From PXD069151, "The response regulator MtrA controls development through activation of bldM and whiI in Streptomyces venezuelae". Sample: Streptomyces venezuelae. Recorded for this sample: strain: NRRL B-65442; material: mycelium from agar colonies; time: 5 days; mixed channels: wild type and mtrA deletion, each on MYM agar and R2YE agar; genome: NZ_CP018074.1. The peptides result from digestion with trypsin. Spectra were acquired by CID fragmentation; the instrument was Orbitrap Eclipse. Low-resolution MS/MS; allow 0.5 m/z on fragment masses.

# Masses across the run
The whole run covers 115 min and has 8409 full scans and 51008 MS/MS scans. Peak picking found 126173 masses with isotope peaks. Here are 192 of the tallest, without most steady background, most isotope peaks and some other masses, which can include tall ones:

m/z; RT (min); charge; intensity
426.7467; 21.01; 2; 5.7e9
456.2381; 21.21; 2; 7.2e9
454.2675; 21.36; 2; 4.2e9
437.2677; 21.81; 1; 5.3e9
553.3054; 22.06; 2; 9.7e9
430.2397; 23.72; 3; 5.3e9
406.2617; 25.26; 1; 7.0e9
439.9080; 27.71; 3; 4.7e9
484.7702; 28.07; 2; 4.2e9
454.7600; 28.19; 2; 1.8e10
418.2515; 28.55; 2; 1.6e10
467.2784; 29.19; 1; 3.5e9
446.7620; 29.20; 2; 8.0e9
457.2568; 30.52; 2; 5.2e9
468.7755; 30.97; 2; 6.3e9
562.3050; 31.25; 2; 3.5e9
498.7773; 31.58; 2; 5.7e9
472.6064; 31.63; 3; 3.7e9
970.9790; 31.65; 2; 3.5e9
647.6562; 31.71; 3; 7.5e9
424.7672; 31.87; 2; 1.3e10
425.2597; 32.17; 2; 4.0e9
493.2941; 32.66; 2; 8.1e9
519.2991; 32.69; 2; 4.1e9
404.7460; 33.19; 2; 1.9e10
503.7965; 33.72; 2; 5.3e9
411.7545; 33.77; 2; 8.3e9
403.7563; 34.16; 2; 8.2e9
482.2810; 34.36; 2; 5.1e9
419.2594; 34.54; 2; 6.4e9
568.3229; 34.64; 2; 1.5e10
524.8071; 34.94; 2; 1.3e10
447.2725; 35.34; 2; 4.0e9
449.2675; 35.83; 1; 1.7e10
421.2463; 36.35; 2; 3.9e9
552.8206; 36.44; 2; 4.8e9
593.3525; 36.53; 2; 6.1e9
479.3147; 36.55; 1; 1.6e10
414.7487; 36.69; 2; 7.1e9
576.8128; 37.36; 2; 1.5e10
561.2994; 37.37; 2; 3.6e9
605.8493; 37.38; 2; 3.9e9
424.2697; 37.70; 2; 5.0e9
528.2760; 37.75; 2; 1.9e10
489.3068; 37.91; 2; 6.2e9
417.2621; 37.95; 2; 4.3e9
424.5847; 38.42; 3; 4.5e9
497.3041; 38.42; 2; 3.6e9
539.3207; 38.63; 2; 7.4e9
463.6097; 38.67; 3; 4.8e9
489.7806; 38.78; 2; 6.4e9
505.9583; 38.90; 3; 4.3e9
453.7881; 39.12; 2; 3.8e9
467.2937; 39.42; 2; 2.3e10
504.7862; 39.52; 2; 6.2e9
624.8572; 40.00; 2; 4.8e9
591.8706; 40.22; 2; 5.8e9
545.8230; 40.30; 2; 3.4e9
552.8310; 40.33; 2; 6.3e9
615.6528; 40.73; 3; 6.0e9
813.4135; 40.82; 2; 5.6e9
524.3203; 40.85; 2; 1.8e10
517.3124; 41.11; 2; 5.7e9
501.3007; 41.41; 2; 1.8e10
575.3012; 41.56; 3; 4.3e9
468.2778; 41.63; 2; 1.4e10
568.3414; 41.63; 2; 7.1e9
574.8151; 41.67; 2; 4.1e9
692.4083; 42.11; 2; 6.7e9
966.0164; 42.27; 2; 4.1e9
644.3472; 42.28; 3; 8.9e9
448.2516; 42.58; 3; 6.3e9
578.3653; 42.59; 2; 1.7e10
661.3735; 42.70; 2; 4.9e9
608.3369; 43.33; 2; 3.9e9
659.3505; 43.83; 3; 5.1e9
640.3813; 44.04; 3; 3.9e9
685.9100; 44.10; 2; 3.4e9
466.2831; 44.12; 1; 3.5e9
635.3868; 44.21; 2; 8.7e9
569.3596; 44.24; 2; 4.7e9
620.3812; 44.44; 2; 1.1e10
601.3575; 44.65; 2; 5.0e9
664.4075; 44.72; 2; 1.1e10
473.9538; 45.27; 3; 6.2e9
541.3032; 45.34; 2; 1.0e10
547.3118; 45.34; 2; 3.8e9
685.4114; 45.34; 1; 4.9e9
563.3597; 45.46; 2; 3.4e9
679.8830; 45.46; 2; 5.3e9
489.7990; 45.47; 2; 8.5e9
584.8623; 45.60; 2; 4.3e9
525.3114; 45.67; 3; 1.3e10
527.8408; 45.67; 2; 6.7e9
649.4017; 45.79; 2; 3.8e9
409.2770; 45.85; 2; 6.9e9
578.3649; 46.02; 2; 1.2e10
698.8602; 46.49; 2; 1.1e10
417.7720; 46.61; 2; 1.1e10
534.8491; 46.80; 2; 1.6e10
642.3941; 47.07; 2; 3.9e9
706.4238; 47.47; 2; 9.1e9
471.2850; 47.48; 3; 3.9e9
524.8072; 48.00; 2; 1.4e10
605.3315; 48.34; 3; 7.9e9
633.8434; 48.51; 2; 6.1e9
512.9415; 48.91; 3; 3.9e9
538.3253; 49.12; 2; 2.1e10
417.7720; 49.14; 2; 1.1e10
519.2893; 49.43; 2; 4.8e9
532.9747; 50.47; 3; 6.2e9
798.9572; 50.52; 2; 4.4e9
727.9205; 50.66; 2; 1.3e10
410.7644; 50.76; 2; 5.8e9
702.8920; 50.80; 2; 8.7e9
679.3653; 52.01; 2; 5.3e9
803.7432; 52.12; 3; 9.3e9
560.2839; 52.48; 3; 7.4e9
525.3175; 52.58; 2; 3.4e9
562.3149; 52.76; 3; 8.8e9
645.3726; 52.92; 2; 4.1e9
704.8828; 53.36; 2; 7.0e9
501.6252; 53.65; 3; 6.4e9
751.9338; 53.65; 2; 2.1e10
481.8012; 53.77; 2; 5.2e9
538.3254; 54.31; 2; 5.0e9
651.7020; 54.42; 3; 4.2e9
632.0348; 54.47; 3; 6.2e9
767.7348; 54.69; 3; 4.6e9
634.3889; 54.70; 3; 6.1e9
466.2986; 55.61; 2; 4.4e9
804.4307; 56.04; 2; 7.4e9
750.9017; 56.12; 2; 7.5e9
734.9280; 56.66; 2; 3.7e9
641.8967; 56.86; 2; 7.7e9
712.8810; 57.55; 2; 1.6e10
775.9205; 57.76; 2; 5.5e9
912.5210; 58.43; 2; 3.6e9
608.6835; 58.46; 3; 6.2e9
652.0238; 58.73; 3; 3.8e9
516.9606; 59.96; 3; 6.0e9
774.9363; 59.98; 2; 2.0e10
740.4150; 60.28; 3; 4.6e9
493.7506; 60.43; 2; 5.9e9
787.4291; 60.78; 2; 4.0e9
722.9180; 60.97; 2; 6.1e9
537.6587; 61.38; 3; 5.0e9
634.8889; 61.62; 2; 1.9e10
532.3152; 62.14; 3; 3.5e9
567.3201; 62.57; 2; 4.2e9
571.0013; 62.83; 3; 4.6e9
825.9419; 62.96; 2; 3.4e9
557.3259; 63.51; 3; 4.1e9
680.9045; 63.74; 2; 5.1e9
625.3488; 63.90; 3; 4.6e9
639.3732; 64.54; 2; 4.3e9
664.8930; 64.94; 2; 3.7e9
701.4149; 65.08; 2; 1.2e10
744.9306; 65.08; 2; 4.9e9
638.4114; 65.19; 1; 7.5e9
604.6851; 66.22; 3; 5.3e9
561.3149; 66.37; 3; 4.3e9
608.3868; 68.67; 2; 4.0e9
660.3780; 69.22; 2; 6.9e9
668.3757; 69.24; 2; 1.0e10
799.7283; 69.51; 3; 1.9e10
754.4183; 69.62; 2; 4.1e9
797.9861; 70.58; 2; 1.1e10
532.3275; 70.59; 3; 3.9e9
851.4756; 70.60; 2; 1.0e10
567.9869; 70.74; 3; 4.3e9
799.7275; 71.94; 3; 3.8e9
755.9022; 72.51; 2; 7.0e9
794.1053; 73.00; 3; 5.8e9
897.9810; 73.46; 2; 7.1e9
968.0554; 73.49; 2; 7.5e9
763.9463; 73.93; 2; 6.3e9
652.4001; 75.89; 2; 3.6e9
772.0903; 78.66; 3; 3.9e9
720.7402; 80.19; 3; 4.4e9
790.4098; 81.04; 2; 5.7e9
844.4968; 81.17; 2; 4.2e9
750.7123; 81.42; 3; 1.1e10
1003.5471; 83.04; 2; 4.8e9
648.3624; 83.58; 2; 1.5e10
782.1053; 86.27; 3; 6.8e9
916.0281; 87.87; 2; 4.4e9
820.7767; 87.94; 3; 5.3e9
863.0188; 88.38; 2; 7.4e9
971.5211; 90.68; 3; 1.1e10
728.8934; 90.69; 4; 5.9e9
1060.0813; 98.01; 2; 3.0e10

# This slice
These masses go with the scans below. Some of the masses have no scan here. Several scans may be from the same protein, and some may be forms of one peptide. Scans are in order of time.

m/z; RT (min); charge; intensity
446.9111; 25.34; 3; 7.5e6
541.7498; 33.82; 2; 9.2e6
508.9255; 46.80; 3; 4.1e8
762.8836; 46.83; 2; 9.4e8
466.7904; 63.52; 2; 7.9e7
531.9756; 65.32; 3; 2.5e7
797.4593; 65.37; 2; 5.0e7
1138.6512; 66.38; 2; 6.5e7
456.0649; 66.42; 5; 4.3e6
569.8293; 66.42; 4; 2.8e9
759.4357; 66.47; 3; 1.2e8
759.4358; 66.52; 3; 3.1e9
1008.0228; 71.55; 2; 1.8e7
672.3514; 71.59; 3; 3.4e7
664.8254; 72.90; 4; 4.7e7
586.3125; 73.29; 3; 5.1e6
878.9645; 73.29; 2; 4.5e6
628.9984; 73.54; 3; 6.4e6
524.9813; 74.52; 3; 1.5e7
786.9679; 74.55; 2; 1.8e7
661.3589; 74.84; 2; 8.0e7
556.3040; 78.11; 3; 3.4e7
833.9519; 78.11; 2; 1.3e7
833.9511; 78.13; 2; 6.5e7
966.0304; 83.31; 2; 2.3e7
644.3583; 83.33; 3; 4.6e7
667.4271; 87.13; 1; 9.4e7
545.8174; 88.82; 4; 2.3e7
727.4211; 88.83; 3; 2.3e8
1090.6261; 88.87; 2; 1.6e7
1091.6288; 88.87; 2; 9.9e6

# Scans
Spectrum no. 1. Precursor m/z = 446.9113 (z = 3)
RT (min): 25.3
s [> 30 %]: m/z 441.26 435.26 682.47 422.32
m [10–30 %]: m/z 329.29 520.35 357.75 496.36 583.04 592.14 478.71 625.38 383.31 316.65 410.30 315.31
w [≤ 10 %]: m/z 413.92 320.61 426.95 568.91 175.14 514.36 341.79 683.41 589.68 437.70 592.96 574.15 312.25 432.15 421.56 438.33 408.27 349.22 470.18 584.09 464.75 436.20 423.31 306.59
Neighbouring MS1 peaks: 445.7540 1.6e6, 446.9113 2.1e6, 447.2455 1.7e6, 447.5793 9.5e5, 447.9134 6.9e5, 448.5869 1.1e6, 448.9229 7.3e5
Top hit: [TMTpro]-TNHGELAHR
Confidence: very strong
Interpreted peaks:
| m/z | ion |
|---|---|
| 175.14 | y1 |
| 312.25 | y2 |
| 383.31 | y3 |
| 496.36 | y4 |
| 625.38 | y5 |
| 682.47 | y6 |
| 341.79 | y6^2+ |
| 410.30 | y7^2+ |
| 520.35 | b2 |
| 329.29 | b3^2+ |
| 357.75 | b4^2+ |
| 422.32 | b5^2+ |
| 478.71 | b6^2+ |
| 514.36 | b7^2+ |
| 583.04 | b8^2+ |
| 441.26 | prec-18^3+ |
| 683.41 | y6 isotope |

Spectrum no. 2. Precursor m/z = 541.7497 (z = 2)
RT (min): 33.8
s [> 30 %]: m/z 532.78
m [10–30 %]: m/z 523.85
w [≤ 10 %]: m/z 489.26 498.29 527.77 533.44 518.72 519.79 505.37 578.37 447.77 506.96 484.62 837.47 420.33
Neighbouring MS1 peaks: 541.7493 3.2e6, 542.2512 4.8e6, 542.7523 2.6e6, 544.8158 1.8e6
Top hit: unidentified

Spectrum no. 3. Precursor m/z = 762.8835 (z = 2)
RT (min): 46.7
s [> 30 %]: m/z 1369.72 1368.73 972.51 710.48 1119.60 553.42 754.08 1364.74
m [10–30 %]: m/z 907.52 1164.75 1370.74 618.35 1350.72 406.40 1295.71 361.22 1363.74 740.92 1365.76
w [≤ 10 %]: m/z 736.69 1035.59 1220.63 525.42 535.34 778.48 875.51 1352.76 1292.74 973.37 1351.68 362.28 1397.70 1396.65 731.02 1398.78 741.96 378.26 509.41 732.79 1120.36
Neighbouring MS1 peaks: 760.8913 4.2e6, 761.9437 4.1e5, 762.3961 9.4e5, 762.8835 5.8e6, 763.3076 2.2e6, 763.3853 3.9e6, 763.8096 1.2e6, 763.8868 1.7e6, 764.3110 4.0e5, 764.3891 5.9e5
Top hit: [TMTpro]-TFPGAEQEGER
Confidence: very strong
Interpreted peaks:
| m/z | ion |
|---|---|
| 361.22 | y3 |
| 618.35 | y5 |
| 875.51 | y8 |
| 972.51 | y9 |
| 1119.60 | y10 |
| 406.40 | b1 |
| 553.42 | b2 |
| 778.48 | b5 |
| 907.52 | b6 |
| 1035.59 | b7 |
| 1164.75 | b8 |
| 1350.72 | b10 |
| 535.34 | b2-18 |
| 378.26 | a1 |
| 525.42 | a2 |
| 754.08 | prec-18^2+ |
| 362.28 | y3 isotope |
| 973.37 | y9 isotope |
| 1351.68 | b10 isotope |

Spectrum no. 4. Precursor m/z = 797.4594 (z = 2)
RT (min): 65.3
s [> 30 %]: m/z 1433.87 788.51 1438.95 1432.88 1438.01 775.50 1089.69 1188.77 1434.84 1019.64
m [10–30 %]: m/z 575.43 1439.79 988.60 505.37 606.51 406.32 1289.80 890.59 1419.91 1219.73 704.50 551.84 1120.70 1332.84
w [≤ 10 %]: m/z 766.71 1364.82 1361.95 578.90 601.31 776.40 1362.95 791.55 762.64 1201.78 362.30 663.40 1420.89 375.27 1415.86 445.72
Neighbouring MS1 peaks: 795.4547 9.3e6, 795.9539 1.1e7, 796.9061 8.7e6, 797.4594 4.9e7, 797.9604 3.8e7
Top hit: [TMTpro]-TVTGQVETVLSR
Confidence: very strong
Interpreted peaks:
| m/z | ion |
|---|---|
| 375.27 | y3 |
| 575.43 | y5 |
| 704.50 | y6 |
| 988.60 | y9 |
| 1089.69 | y10 |
| 1188.77 | y11 |
| 406.32 | b1 |
| 505.37 | b2 |
| 606.51 | b3 |
| 663.40 | b4 |
| 791.55 | b5 |
| 890.59 | b6 |
| 1019.64 | b7 |
| 1120.70 | b8 |
| 1219.73 | b9 |
| 1332.84 | b10 |
| 1419.91 | b11 |
| 1201.78 | b9-18 |
| 788.51 | prec-18^2+ |
| 1420.89 | b11 isotope |

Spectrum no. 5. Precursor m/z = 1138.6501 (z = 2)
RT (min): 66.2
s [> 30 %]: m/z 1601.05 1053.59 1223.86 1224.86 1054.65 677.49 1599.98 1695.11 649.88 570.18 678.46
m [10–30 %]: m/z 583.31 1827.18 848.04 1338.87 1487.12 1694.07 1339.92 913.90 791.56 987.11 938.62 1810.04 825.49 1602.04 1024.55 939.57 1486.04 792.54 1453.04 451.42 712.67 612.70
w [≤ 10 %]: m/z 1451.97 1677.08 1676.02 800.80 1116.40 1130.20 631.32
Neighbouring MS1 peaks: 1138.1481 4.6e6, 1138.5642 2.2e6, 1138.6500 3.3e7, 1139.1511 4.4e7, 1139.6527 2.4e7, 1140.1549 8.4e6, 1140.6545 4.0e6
Top hit: [TMTpro]-YDELLDK[TMTpro]NPEK[TMTpro]
Confidence: very strong
Interpreted peaks:
| m/z | ion |
|---|---|
| 451.42 | y1 |
| 677.49 | y3 |
| 791.56 | y4 |
| 1223.86 | y5 |
| 612.70 | y5^2+ |
| 1338.87 | y6 |
| 1451.97 | y7 |
| 1694.07 | y9 |
| 583.31 | b2 |
| 825.49 | b4 |
| 938.62 | b5 |
| 1053.59 | b6 |
| 1486.04 | b7 |
| 1599.98 | b8 |
| 800.80 | b8^2+ |
| 1676.02 | y9-18 |
| 678.46 | y3 isotope |
| 1054.65 | b6 isotope |
| 1224.86 | y5 isotope |
| 1339.92 | y6 isotope |

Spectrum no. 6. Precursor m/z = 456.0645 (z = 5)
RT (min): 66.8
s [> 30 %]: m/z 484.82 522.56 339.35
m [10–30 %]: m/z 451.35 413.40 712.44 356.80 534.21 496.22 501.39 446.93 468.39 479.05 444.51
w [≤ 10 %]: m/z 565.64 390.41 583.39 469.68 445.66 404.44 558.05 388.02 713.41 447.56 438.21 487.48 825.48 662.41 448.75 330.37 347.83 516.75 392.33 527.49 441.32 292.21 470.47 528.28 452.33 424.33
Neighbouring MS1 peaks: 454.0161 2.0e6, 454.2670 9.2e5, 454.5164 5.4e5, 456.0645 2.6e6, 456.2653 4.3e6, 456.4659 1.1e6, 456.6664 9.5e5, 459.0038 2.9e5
Same neutral mass as scan 5, at another charge. The peaks in common include scan 5's b2, b4 and y1.
Top hit: [TMTpro]-YDELLDK[TMTpro]NPEK[TMTpro]
Confidence: very strong
Interpreted peaks:
| m/z | ion |
|---|---|
| 451.35 | y1 |
| 339.35 | y3^2+ |
| 484.82 | y7^3+ |
| 522.56 | y8^3+ |
| 565.64 | y9^3+ |
| 468.39 | b1 |
| 583.39 | b2 |
| 712.44 | b3 |
| 356.80 | b3^2+ |
| 825.48 | b4 |
| 413.40 | b4^2+ |
| 527.49 | b6^2+ |
| 452.33 | y1 isotope |
| 713.41 | b3 isotope |

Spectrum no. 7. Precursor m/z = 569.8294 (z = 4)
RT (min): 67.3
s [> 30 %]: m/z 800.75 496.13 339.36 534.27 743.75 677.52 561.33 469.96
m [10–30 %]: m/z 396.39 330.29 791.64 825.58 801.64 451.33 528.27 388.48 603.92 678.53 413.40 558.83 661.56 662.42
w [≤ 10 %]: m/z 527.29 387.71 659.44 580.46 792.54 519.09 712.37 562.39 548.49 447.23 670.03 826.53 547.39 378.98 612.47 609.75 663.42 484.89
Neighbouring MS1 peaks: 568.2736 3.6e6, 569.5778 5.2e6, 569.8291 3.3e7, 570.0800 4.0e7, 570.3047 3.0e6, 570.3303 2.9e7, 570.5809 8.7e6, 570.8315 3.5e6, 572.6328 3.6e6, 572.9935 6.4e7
Same neutral mass as scan 6, in a different charge state. The peaks in common include that scan's b3, b4, b6^2+, y1, y3^2+ and y7^3+.
Top hit: [TMTpro]-YDELLDK[TMTpro]NPEK[TMTpro]
Confidence: very strong
Interpreted peaks:
| m/z | ion |
|---|---|
| 451.33 | y1 |
| 580.46 | y2 |
| 677.52 | y3 |
| 339.36 | y3^2+ |
| 791.64 | y4 |
| 396.39 | y4^2+ |
| 612.47 | y5^2+ |
| 670.03 | y6^2+ |
| 447.23 | y6^3+ |
| 484.89 | y7^3+ |
| 712.37 | b3 |
| 825.58 | b4 |
| 469.96 | b5^2+ |
| 527.29 | b6^2+ |
| 743.75 | b7^2+ |
| 800.75 | b8^2+ |
| 659.44 | y3-18 |
| 678.53 | y3 isotope |
| 792.54 | y4 isotope |
| 826.53 | b4 isotope |

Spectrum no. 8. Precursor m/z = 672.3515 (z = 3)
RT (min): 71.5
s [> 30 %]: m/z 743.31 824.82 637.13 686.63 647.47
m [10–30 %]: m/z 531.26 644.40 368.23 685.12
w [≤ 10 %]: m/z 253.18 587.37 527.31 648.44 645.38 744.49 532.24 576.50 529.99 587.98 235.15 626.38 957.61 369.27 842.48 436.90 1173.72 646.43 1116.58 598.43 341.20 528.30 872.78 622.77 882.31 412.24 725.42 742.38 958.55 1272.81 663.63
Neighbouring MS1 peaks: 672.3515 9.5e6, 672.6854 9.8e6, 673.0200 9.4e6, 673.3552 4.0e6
Top hit: [TMTpro]-GTIAPGADADVVIYDPH
Confidence: very strong
Interpreted peaks:
| m/z | ion |
|---|---|
| 253.18 | y2 |
| 368.23 | y3 |
| 531.26 | y4 |
| 644.40 | y5 |
| 842.48 | y7 |
| 957.61 | y8 |
| 685.12 | y13^2+ |
| 576.50 | b3 |
| 647.47 | b4 |
| 436.90 | b7^2+ |
| 529.99 | b9^2+ |
| 1173.72 | b10 |
| 587.37 | b10^2+ |
| 1272.81 | b11 |
| 637.13 | b11^2+ |
| 686.63 | b12^2+ |
| 824.82 | b14^2+ |
| 235.15 | y2-18 |
| 626.38 | y5-18 |
| 743.31 | y6 or b13^2+ |
| 369.27 | y3 isotope |
| 532.24 | y4 isotope |
| 645.38 | y5 isotope |
| 648.44 | b4 isotope |
| 958.55 | y8 isotope |

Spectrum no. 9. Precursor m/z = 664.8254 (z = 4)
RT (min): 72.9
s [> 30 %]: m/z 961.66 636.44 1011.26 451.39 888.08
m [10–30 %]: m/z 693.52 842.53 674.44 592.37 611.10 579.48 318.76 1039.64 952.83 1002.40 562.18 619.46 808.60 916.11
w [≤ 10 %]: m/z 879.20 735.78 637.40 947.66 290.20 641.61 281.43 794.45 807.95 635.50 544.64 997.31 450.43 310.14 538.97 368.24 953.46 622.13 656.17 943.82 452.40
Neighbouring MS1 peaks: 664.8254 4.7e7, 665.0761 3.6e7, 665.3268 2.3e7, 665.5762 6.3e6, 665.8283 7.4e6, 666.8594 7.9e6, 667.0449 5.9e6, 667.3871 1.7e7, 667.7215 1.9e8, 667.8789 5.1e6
Top hit: TNDLQVVSTDHC[Carbamidomethyl]PFC[Carbamidomethyl]FVGQK[TMTpro]
Confidence: strong
Interpreted peaks:
| m/z | ion |
|---|---|
| 451.39 | y1 |
| 579.48 | y2 |
| 290.20 | y2^2+ |
| 636.44 | y3 |
| 318.76 | y3^2+ |
| 735.78 | y4 |
| 368.24 | y4^2+ |
| 943.82 | y13^2+ |
| 807.95 | b14^2+ |
| 888.08 | b15^2+ |
| 961.66 | b16^2+ |
| 1011.26 | b17^2+ |
| 1039.64 | b18^2+ |
| 619.46 | y3-17 |
| 879.20 | b15-18^2+ |
| 452.40 | y1 isotope |
| 637.40 | y3 isotope |

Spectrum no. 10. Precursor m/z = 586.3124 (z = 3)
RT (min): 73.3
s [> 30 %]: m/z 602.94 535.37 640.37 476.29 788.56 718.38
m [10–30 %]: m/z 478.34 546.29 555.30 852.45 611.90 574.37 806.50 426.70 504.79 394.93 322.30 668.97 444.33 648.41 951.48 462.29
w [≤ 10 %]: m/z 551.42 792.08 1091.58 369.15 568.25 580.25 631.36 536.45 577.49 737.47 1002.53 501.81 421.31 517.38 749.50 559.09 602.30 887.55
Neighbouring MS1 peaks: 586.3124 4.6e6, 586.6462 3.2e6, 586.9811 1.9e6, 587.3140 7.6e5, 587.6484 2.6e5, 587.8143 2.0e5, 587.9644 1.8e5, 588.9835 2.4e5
Top hit: [TMTpro]-VM[Oxidation]GEDVGTLGGVFR
Confidence: very strong
Interpreted peaks:
| m/z | ion |
|---|---|
| 322.30 | y2 |
| 421.31 | y3 |
| 478.34 | y4 |
| 535.37 | y5 |
| 648.41 | y6 |
| 749.50 | y7 |
| 806.50 | y8 |
| 551.42 | b2 |
| 737.47 | b4 |
| 852.45 | b5 |
| 951.48 | b6 |
| 476.29 | b6^2+ |
| 504.79 | b7^2+ |
| 555.30 | b8^2+ |
| 611.90 | b9^2+ |
| 640.37 | b10^2+ |
| 718.38 | b12^2+ |
| 792.08 | b13^2+ |
| 517.38 | y5-18 |
| 394.93 | y8-18^2+ |
| 887.55 | y9-18 |
| 444.33 | y9-18^2+ |
| 1002.53 | y10-18 |
| 501.81 | y10-18^2+ |
| 1091.58 | b8-18 |
| 546.29 | b8-18^2+ |
| 602.94 | b9-18^2+ |
| 536.45 | y5 isotope |

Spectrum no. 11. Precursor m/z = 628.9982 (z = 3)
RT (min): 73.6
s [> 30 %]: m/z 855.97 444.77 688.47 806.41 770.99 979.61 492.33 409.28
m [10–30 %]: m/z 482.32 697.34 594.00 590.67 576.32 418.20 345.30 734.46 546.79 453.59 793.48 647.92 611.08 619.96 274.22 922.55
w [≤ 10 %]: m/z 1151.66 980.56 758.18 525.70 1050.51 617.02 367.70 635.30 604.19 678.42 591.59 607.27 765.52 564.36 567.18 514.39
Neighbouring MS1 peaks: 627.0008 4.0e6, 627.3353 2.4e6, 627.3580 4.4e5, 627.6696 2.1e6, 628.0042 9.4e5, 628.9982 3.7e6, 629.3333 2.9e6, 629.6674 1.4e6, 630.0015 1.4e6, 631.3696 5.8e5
Top hit: [TMTpro]-AGMAVTAGEDSVFAVR
Confidence: very strong
Interpreted peaks:
| m/z | ion |
|---|---|
| 274.22 | y2 |
| 345.30 | y3 |
| 492.33 | y4 |
| 678.42 | y6 |
| 793.48 | y7 |
| 922.55 | y8 |
| 979.61 | y9 |
| 1050.51 | y10 |
| 525.70 | y10^2+ |
| 1151.66 | y11 |
| 576.32 | y11^2+ |
| 564.36 | b3 |
| 635.30 | b4 |
| 734.46 | b5 |
| 482.32 | b8^2+ |
| 546.79 | b9^2+ |
| 647.92 | b11^2+ |
| 697.34 | b12^2+ |
| 770.99 | b13^2+ |
| 806.41 | b14^2+ |
| 855.97 | b15^2+ |
| 617.02 | y12-18^2+ |
| 688.47 | b12-18^2+ |
| 980.56 | y9 isotope |

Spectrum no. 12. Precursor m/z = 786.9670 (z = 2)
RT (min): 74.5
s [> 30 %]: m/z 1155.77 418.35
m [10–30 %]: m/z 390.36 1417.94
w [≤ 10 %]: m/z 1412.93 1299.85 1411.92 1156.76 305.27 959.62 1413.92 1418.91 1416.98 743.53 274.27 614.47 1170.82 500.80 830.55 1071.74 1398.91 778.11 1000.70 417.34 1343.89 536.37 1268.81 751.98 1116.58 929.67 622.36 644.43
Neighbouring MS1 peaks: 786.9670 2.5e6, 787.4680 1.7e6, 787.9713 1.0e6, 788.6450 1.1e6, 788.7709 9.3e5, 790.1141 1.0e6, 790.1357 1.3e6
Top hit: [TMTpro]-IPVSEVAAVEVR
Confidence: very strong
Interpreted peaks:
| m/z | ion |
|---|---|
| 274.27 | y2 |
| 743.53 | y7 |
| 959.62 | y9 |
| 1155.77 | y11 |
| 418.35 | b1 |
| 614.47 | b3 |
| 830.55 | b5 |
| 929.67 | b6 |
| 1000.70 | b7 |
| 1071.74 | b8 |
| 1170.82 | b9 |
| 1299.85 | b10 |
| 1398.91 | b11 |
| 390.36 | a1 |
| 1156.76 | y11 isotope |

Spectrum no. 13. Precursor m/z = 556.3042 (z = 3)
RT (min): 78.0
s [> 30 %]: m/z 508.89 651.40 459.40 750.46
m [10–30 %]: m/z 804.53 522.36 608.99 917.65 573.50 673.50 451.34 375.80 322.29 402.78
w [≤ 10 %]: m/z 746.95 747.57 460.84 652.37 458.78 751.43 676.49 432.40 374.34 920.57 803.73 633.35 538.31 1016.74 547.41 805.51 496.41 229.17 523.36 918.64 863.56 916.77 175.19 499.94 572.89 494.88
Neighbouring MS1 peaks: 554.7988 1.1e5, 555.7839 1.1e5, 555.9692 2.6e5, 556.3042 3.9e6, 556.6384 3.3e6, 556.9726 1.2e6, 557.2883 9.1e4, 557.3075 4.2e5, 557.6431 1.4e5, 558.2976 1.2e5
Top hit: [TMTpro]-LEEAGLVEAEFR
Confidence: very strong
Interpreted peaks:
| m/z | ion |
|---|---|
| 175.19 | y1 |
| 322.29 | y2 |
| 451.34 | y3 |
| 522.36 | y4 |
| 651.40 | y5 |
| 750.46 | y6 |
| 375.80 | y6^2+ |
| 863.56 | y7 |
| 432.40 | y7^2+ |
| 920.57 | y8 |
| 460.84 | y8^2+ |
| 496.41 | y9^2+ |
| 547.41 | b2 |
| 676.49 | b3 |
| 747.57 | b4 |
| 374.34 | b4^2+ |
| 804.53 | b5 |
| 402.78 | b5^2+ |
| 917.65 | b6 |
| 459.40 | b6^2+ |
| 1016.74 | b7 |
| 508.89 | b7^2+ |
| 573.50 | b8^2+ |
| 608.99 | b9^2+ |
| 673.50 | b10^2+ |
| 746.95 | b11^2+ |
| 633.35 | y5-18 |
| 523.36 | y4 isotope |
| 652.37 | y5 isotope |
| 751.43 | y6 isotope |
| 805.51 | b5 isotope |
| 918.64 | b6 isotope |

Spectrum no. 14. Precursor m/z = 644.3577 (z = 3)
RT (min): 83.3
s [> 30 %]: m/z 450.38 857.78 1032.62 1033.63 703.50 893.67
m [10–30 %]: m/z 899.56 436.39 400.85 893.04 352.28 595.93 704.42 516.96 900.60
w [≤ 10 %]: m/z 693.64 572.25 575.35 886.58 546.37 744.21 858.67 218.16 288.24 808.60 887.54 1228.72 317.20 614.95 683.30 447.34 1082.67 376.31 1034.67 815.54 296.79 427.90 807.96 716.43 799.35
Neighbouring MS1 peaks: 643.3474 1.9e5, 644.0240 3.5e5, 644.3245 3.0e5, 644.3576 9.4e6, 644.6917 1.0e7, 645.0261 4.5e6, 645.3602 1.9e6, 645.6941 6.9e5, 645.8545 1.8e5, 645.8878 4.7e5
Top hit: [TMTpro]-AAQQPVPFEITQVAQ
Confidence: very strong
Interpreted peaks:
| m/z | ion |
|---|---|
| 218.16 | y2 |
| 317.20 | y3 |
| 546.37 | y5 |
| 1032.62 | y9 |
| 516.96 | y9^2+ |
| 1228.72 | y11 |
| 376.31 | b1 |
| 447.34 | b2 |
| 575.35 | b3 |
| 288.24 | b3^2+ |
| 703.50 | b4 |
| 352.28 | b4^2+ |
| 400.85 | b5^2+ |
| 899.56 | b6 |
| 450.38 | b6^2+ |
| 693.64 | b10^2+ |
| 744.21 | b11^2+ |
| 807.96 | b12^2+ |
| 857.78 | b13^2+ |
| 893.04 | b14^2+ |
| 704.42 | b4 isotope |
| 900.60 | b6 isotope |
| 1033.63 | y9 isotope |

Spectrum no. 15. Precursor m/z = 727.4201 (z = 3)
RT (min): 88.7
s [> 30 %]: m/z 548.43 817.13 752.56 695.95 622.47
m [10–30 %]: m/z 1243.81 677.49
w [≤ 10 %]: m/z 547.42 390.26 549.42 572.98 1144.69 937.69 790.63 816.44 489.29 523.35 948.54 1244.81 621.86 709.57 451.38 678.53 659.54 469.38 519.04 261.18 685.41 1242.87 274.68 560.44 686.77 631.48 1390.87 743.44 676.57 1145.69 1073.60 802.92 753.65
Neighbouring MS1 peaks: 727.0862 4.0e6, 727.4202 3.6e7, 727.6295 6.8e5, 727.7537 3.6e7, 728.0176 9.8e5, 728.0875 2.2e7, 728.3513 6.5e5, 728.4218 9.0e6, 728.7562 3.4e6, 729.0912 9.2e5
Top hit: [TMTpro]-AAIASDDPVVFLEPK[TMTpro]
Confidence: very strong
Interpreted peaks:
| m/z | ion |
|---|---|
| 451.38 | y1 |
| 548.43 | y2 |
| 677.49 | y3 |
| 790.63 | y4 |
| 937.69 | y5 |
| 560.44 | b3 |
| 631.48 | b4 |
| 948.54 | b7 |
| 523.35 | b8^2+ |
| 1144.69 | b9 |
| 572.98 | b9^2+ |
| 1243.81 | b10 |
| 622.47 | b10^2+ |
| 1390.87 | b11 |
| 695.95 | b11^2+ |
| 752.56 | b12^2+ |
| 817.13 | b13^2+ |
| 659.54 | y3-18 |
| 549.42 | y2 isotope |
| 678.53 | y3 isotope |
| 1145.69 | b9 isotope |
| 1244.81 | b10 isotope |

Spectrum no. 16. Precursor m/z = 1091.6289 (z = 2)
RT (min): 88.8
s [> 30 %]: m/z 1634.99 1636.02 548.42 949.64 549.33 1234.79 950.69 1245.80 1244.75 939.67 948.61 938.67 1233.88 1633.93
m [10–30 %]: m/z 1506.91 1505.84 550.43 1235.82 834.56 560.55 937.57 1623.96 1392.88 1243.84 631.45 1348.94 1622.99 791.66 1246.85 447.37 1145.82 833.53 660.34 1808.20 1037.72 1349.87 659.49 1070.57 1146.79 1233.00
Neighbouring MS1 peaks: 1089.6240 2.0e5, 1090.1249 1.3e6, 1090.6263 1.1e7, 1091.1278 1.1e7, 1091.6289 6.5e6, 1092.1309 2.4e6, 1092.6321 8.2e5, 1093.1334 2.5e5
Top hit: [TMTpro]-AAIASDDPVVFLEPK[TMTpro] via the M+2 peak
Confidence: very strong
Interpreted peaks:
| m/z | ion |
|---|---|
| 548.42 | y2 |
| 937.57 | y5 |
| 1233.00 | y8 |
| 447.37 | b2 |
| 560.55 | b3 |
| 631.45 | b4 |
| 833.53 | b6 |
| 948.61 | b7 |
| 1243.84 | b10 |
| 659.49 | y3-18 |
| 660.34 | y3-17 |

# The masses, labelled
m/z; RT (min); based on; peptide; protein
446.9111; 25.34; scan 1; [TMTpro]-TNHGELAHR; Pseudouridine synthase (A0A5P2AXY9)
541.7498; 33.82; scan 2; not assigned; -
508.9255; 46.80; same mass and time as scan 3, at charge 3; [TMTpro]-TFPGAEQEGER; Pseudouridine synthase (A0A5P2AXY9)
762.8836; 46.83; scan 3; [TMTpro]-TFPGAEQEGER; Pseudouridine synthase (A0A5P2AXY9)
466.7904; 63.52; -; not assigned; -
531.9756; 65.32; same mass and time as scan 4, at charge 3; [TMTpro]-TVTGQVETVLSR; hydA
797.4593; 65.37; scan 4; [TMTpro]-TVTGQVETVLSR; hydA
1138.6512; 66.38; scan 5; [TMTpro]-YDELLDK[TMTpro]NPEK[TMTpro]; rplM
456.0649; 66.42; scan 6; [TMTpro]-YDELLDK[TMTpro]NPEK[TMTpro]; rplM
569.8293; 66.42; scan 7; [TMTpro]-YDELLDK[TMTpro]NPEK[TMTpro]; rplM
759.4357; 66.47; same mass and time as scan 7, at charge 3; [TMTpro]-YDELLDK[TMTpro]NPEK[TMTpro]; rplM
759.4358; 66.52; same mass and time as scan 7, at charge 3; [TMTpro]-YDELLDK[TMTpro]NPEK[TMTpro]; rplM
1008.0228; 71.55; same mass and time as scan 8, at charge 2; [TMTpro]-GTIAPGADADVVIYDPH; hydA
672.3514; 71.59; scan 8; [TMTpro]-GTIAPGADADVVIYDPH; hydA
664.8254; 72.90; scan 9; TNDLQVVSTDHC[Carbamidomethyl]PFC[Carbamidomethyl]FVGQK[TMTpro]; hydA
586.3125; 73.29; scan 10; [TMTpro]-VM[Oxidation]GEDVGTLGGVFR; 3-methyl-2-oxobutanoate dehydrogenase (2-methylpropanoyl-transferring) (A0A5P2AUB7)
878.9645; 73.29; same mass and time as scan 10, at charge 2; [TMTpro]-VM[Oxidation]GEDVGTLGGVFR; 3-methyl-2-oxobutanoate dehydrogenase (2-methylpropanoyl-transferring) (A0A5P2AUB7)
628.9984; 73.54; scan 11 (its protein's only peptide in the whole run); [TMTpro]-AGMAVTAGEDSVFAVR; Uncharacterized protein (A0A5P2B098) (rests on one peptide)
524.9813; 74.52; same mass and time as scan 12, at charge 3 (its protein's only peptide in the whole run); [TMTpro]-IPVSEVAAVEVR; Mucoidy inhibitor MuiA family protein (A0A5P2B194) (rests on one peptide)
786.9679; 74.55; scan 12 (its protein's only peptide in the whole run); [TMTpro]-IPVSEVAAVEVR; Mucoidy inhibitor MuiA family protein (A0A5P2B194) (rests on one peptide)
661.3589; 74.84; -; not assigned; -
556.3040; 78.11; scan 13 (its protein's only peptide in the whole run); [TMTpro]-LEEAGLVEAEFR; PadR family transcriptional regulator (A0A5P2ANL6) (rests on one peptide)
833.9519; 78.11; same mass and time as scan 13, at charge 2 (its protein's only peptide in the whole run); [TMTpro]-LEEAGLVEAEFR; PadR family transcriptional regulator (A0A5P2ANL6) (rests on one peptide)
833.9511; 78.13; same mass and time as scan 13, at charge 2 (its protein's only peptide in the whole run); [TMTpro]-LEEAGLVEAEFR; PadR family transcriptional regulator (A0A5P2ANL6) (rests on one peptide)
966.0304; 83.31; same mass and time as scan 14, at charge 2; [TMTpro]-AAQQPVPFEITQVAQ; rplM
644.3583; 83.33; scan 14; [TMTpro]-AAQQPVPFEITQVAQ; rplM
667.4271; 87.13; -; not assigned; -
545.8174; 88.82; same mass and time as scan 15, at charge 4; [TMTpro]-AAIASDDPVVFLEPK[TMTpro]; 3-methyl-2-oxobutanoate dehydrogenase (2-methylpropanoyl-transferring) (A0A5P2AUB7)
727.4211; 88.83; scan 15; [TMTpro]-AAIASDDPVVFLEPK[TMTpro]; 3-methyl-2-oxobutanoate dehydrogenase (2-methylpropanoyl-transferring) (A0A5P2AUB7)
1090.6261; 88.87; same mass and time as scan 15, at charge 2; [TMTpro]-AAIASDDPVVFLEPK[TMTpro]; 3-methyl-2-oxobutanoate dehydrogenase (2-methylpropanoyl-transferring) (A0A5P2AUB7)
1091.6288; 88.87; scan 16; [TMTpro]-AAIASDDPVVFLEPK[TMTpro] via the M+2 peak; 3-methyl-2-oxobutanoate dehydrogenase (2-methylpropanoyl-transferring) (A0A5P2AUB7)

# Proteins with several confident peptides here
- Scans 1 and 3: 2 peptides of Pseudouridine synthase (DEJ46_31040, A0A5P2AXY9). These scans cover residues 179-189 and 299-307 of its 424 residues.
- Scans 4, 8 and 9: 3 peptides of Dihydropyrimidinase (hydA, A0A5P2AME2). These scans cover residues 312-331, 388-404 and 427-438 of its 467 residues.
- Scans 5, 6, 7 and 14: 2 peptides of Large ribosomal subunit protein uL13 (rplM, A0A5P2AVX4). These scans cover residues 89-99 and 133-147 of its 147 residues.
- Scans 10, 15 and 16: 2 peptides of 3-methyl-2-oxobutanoate dehydrogenase (2-methylpropanoyl-transferring) (DEJ46_20110, A0A5P2AUB7). These scans cover residues 43-56 and 177-191 of its 346 residues.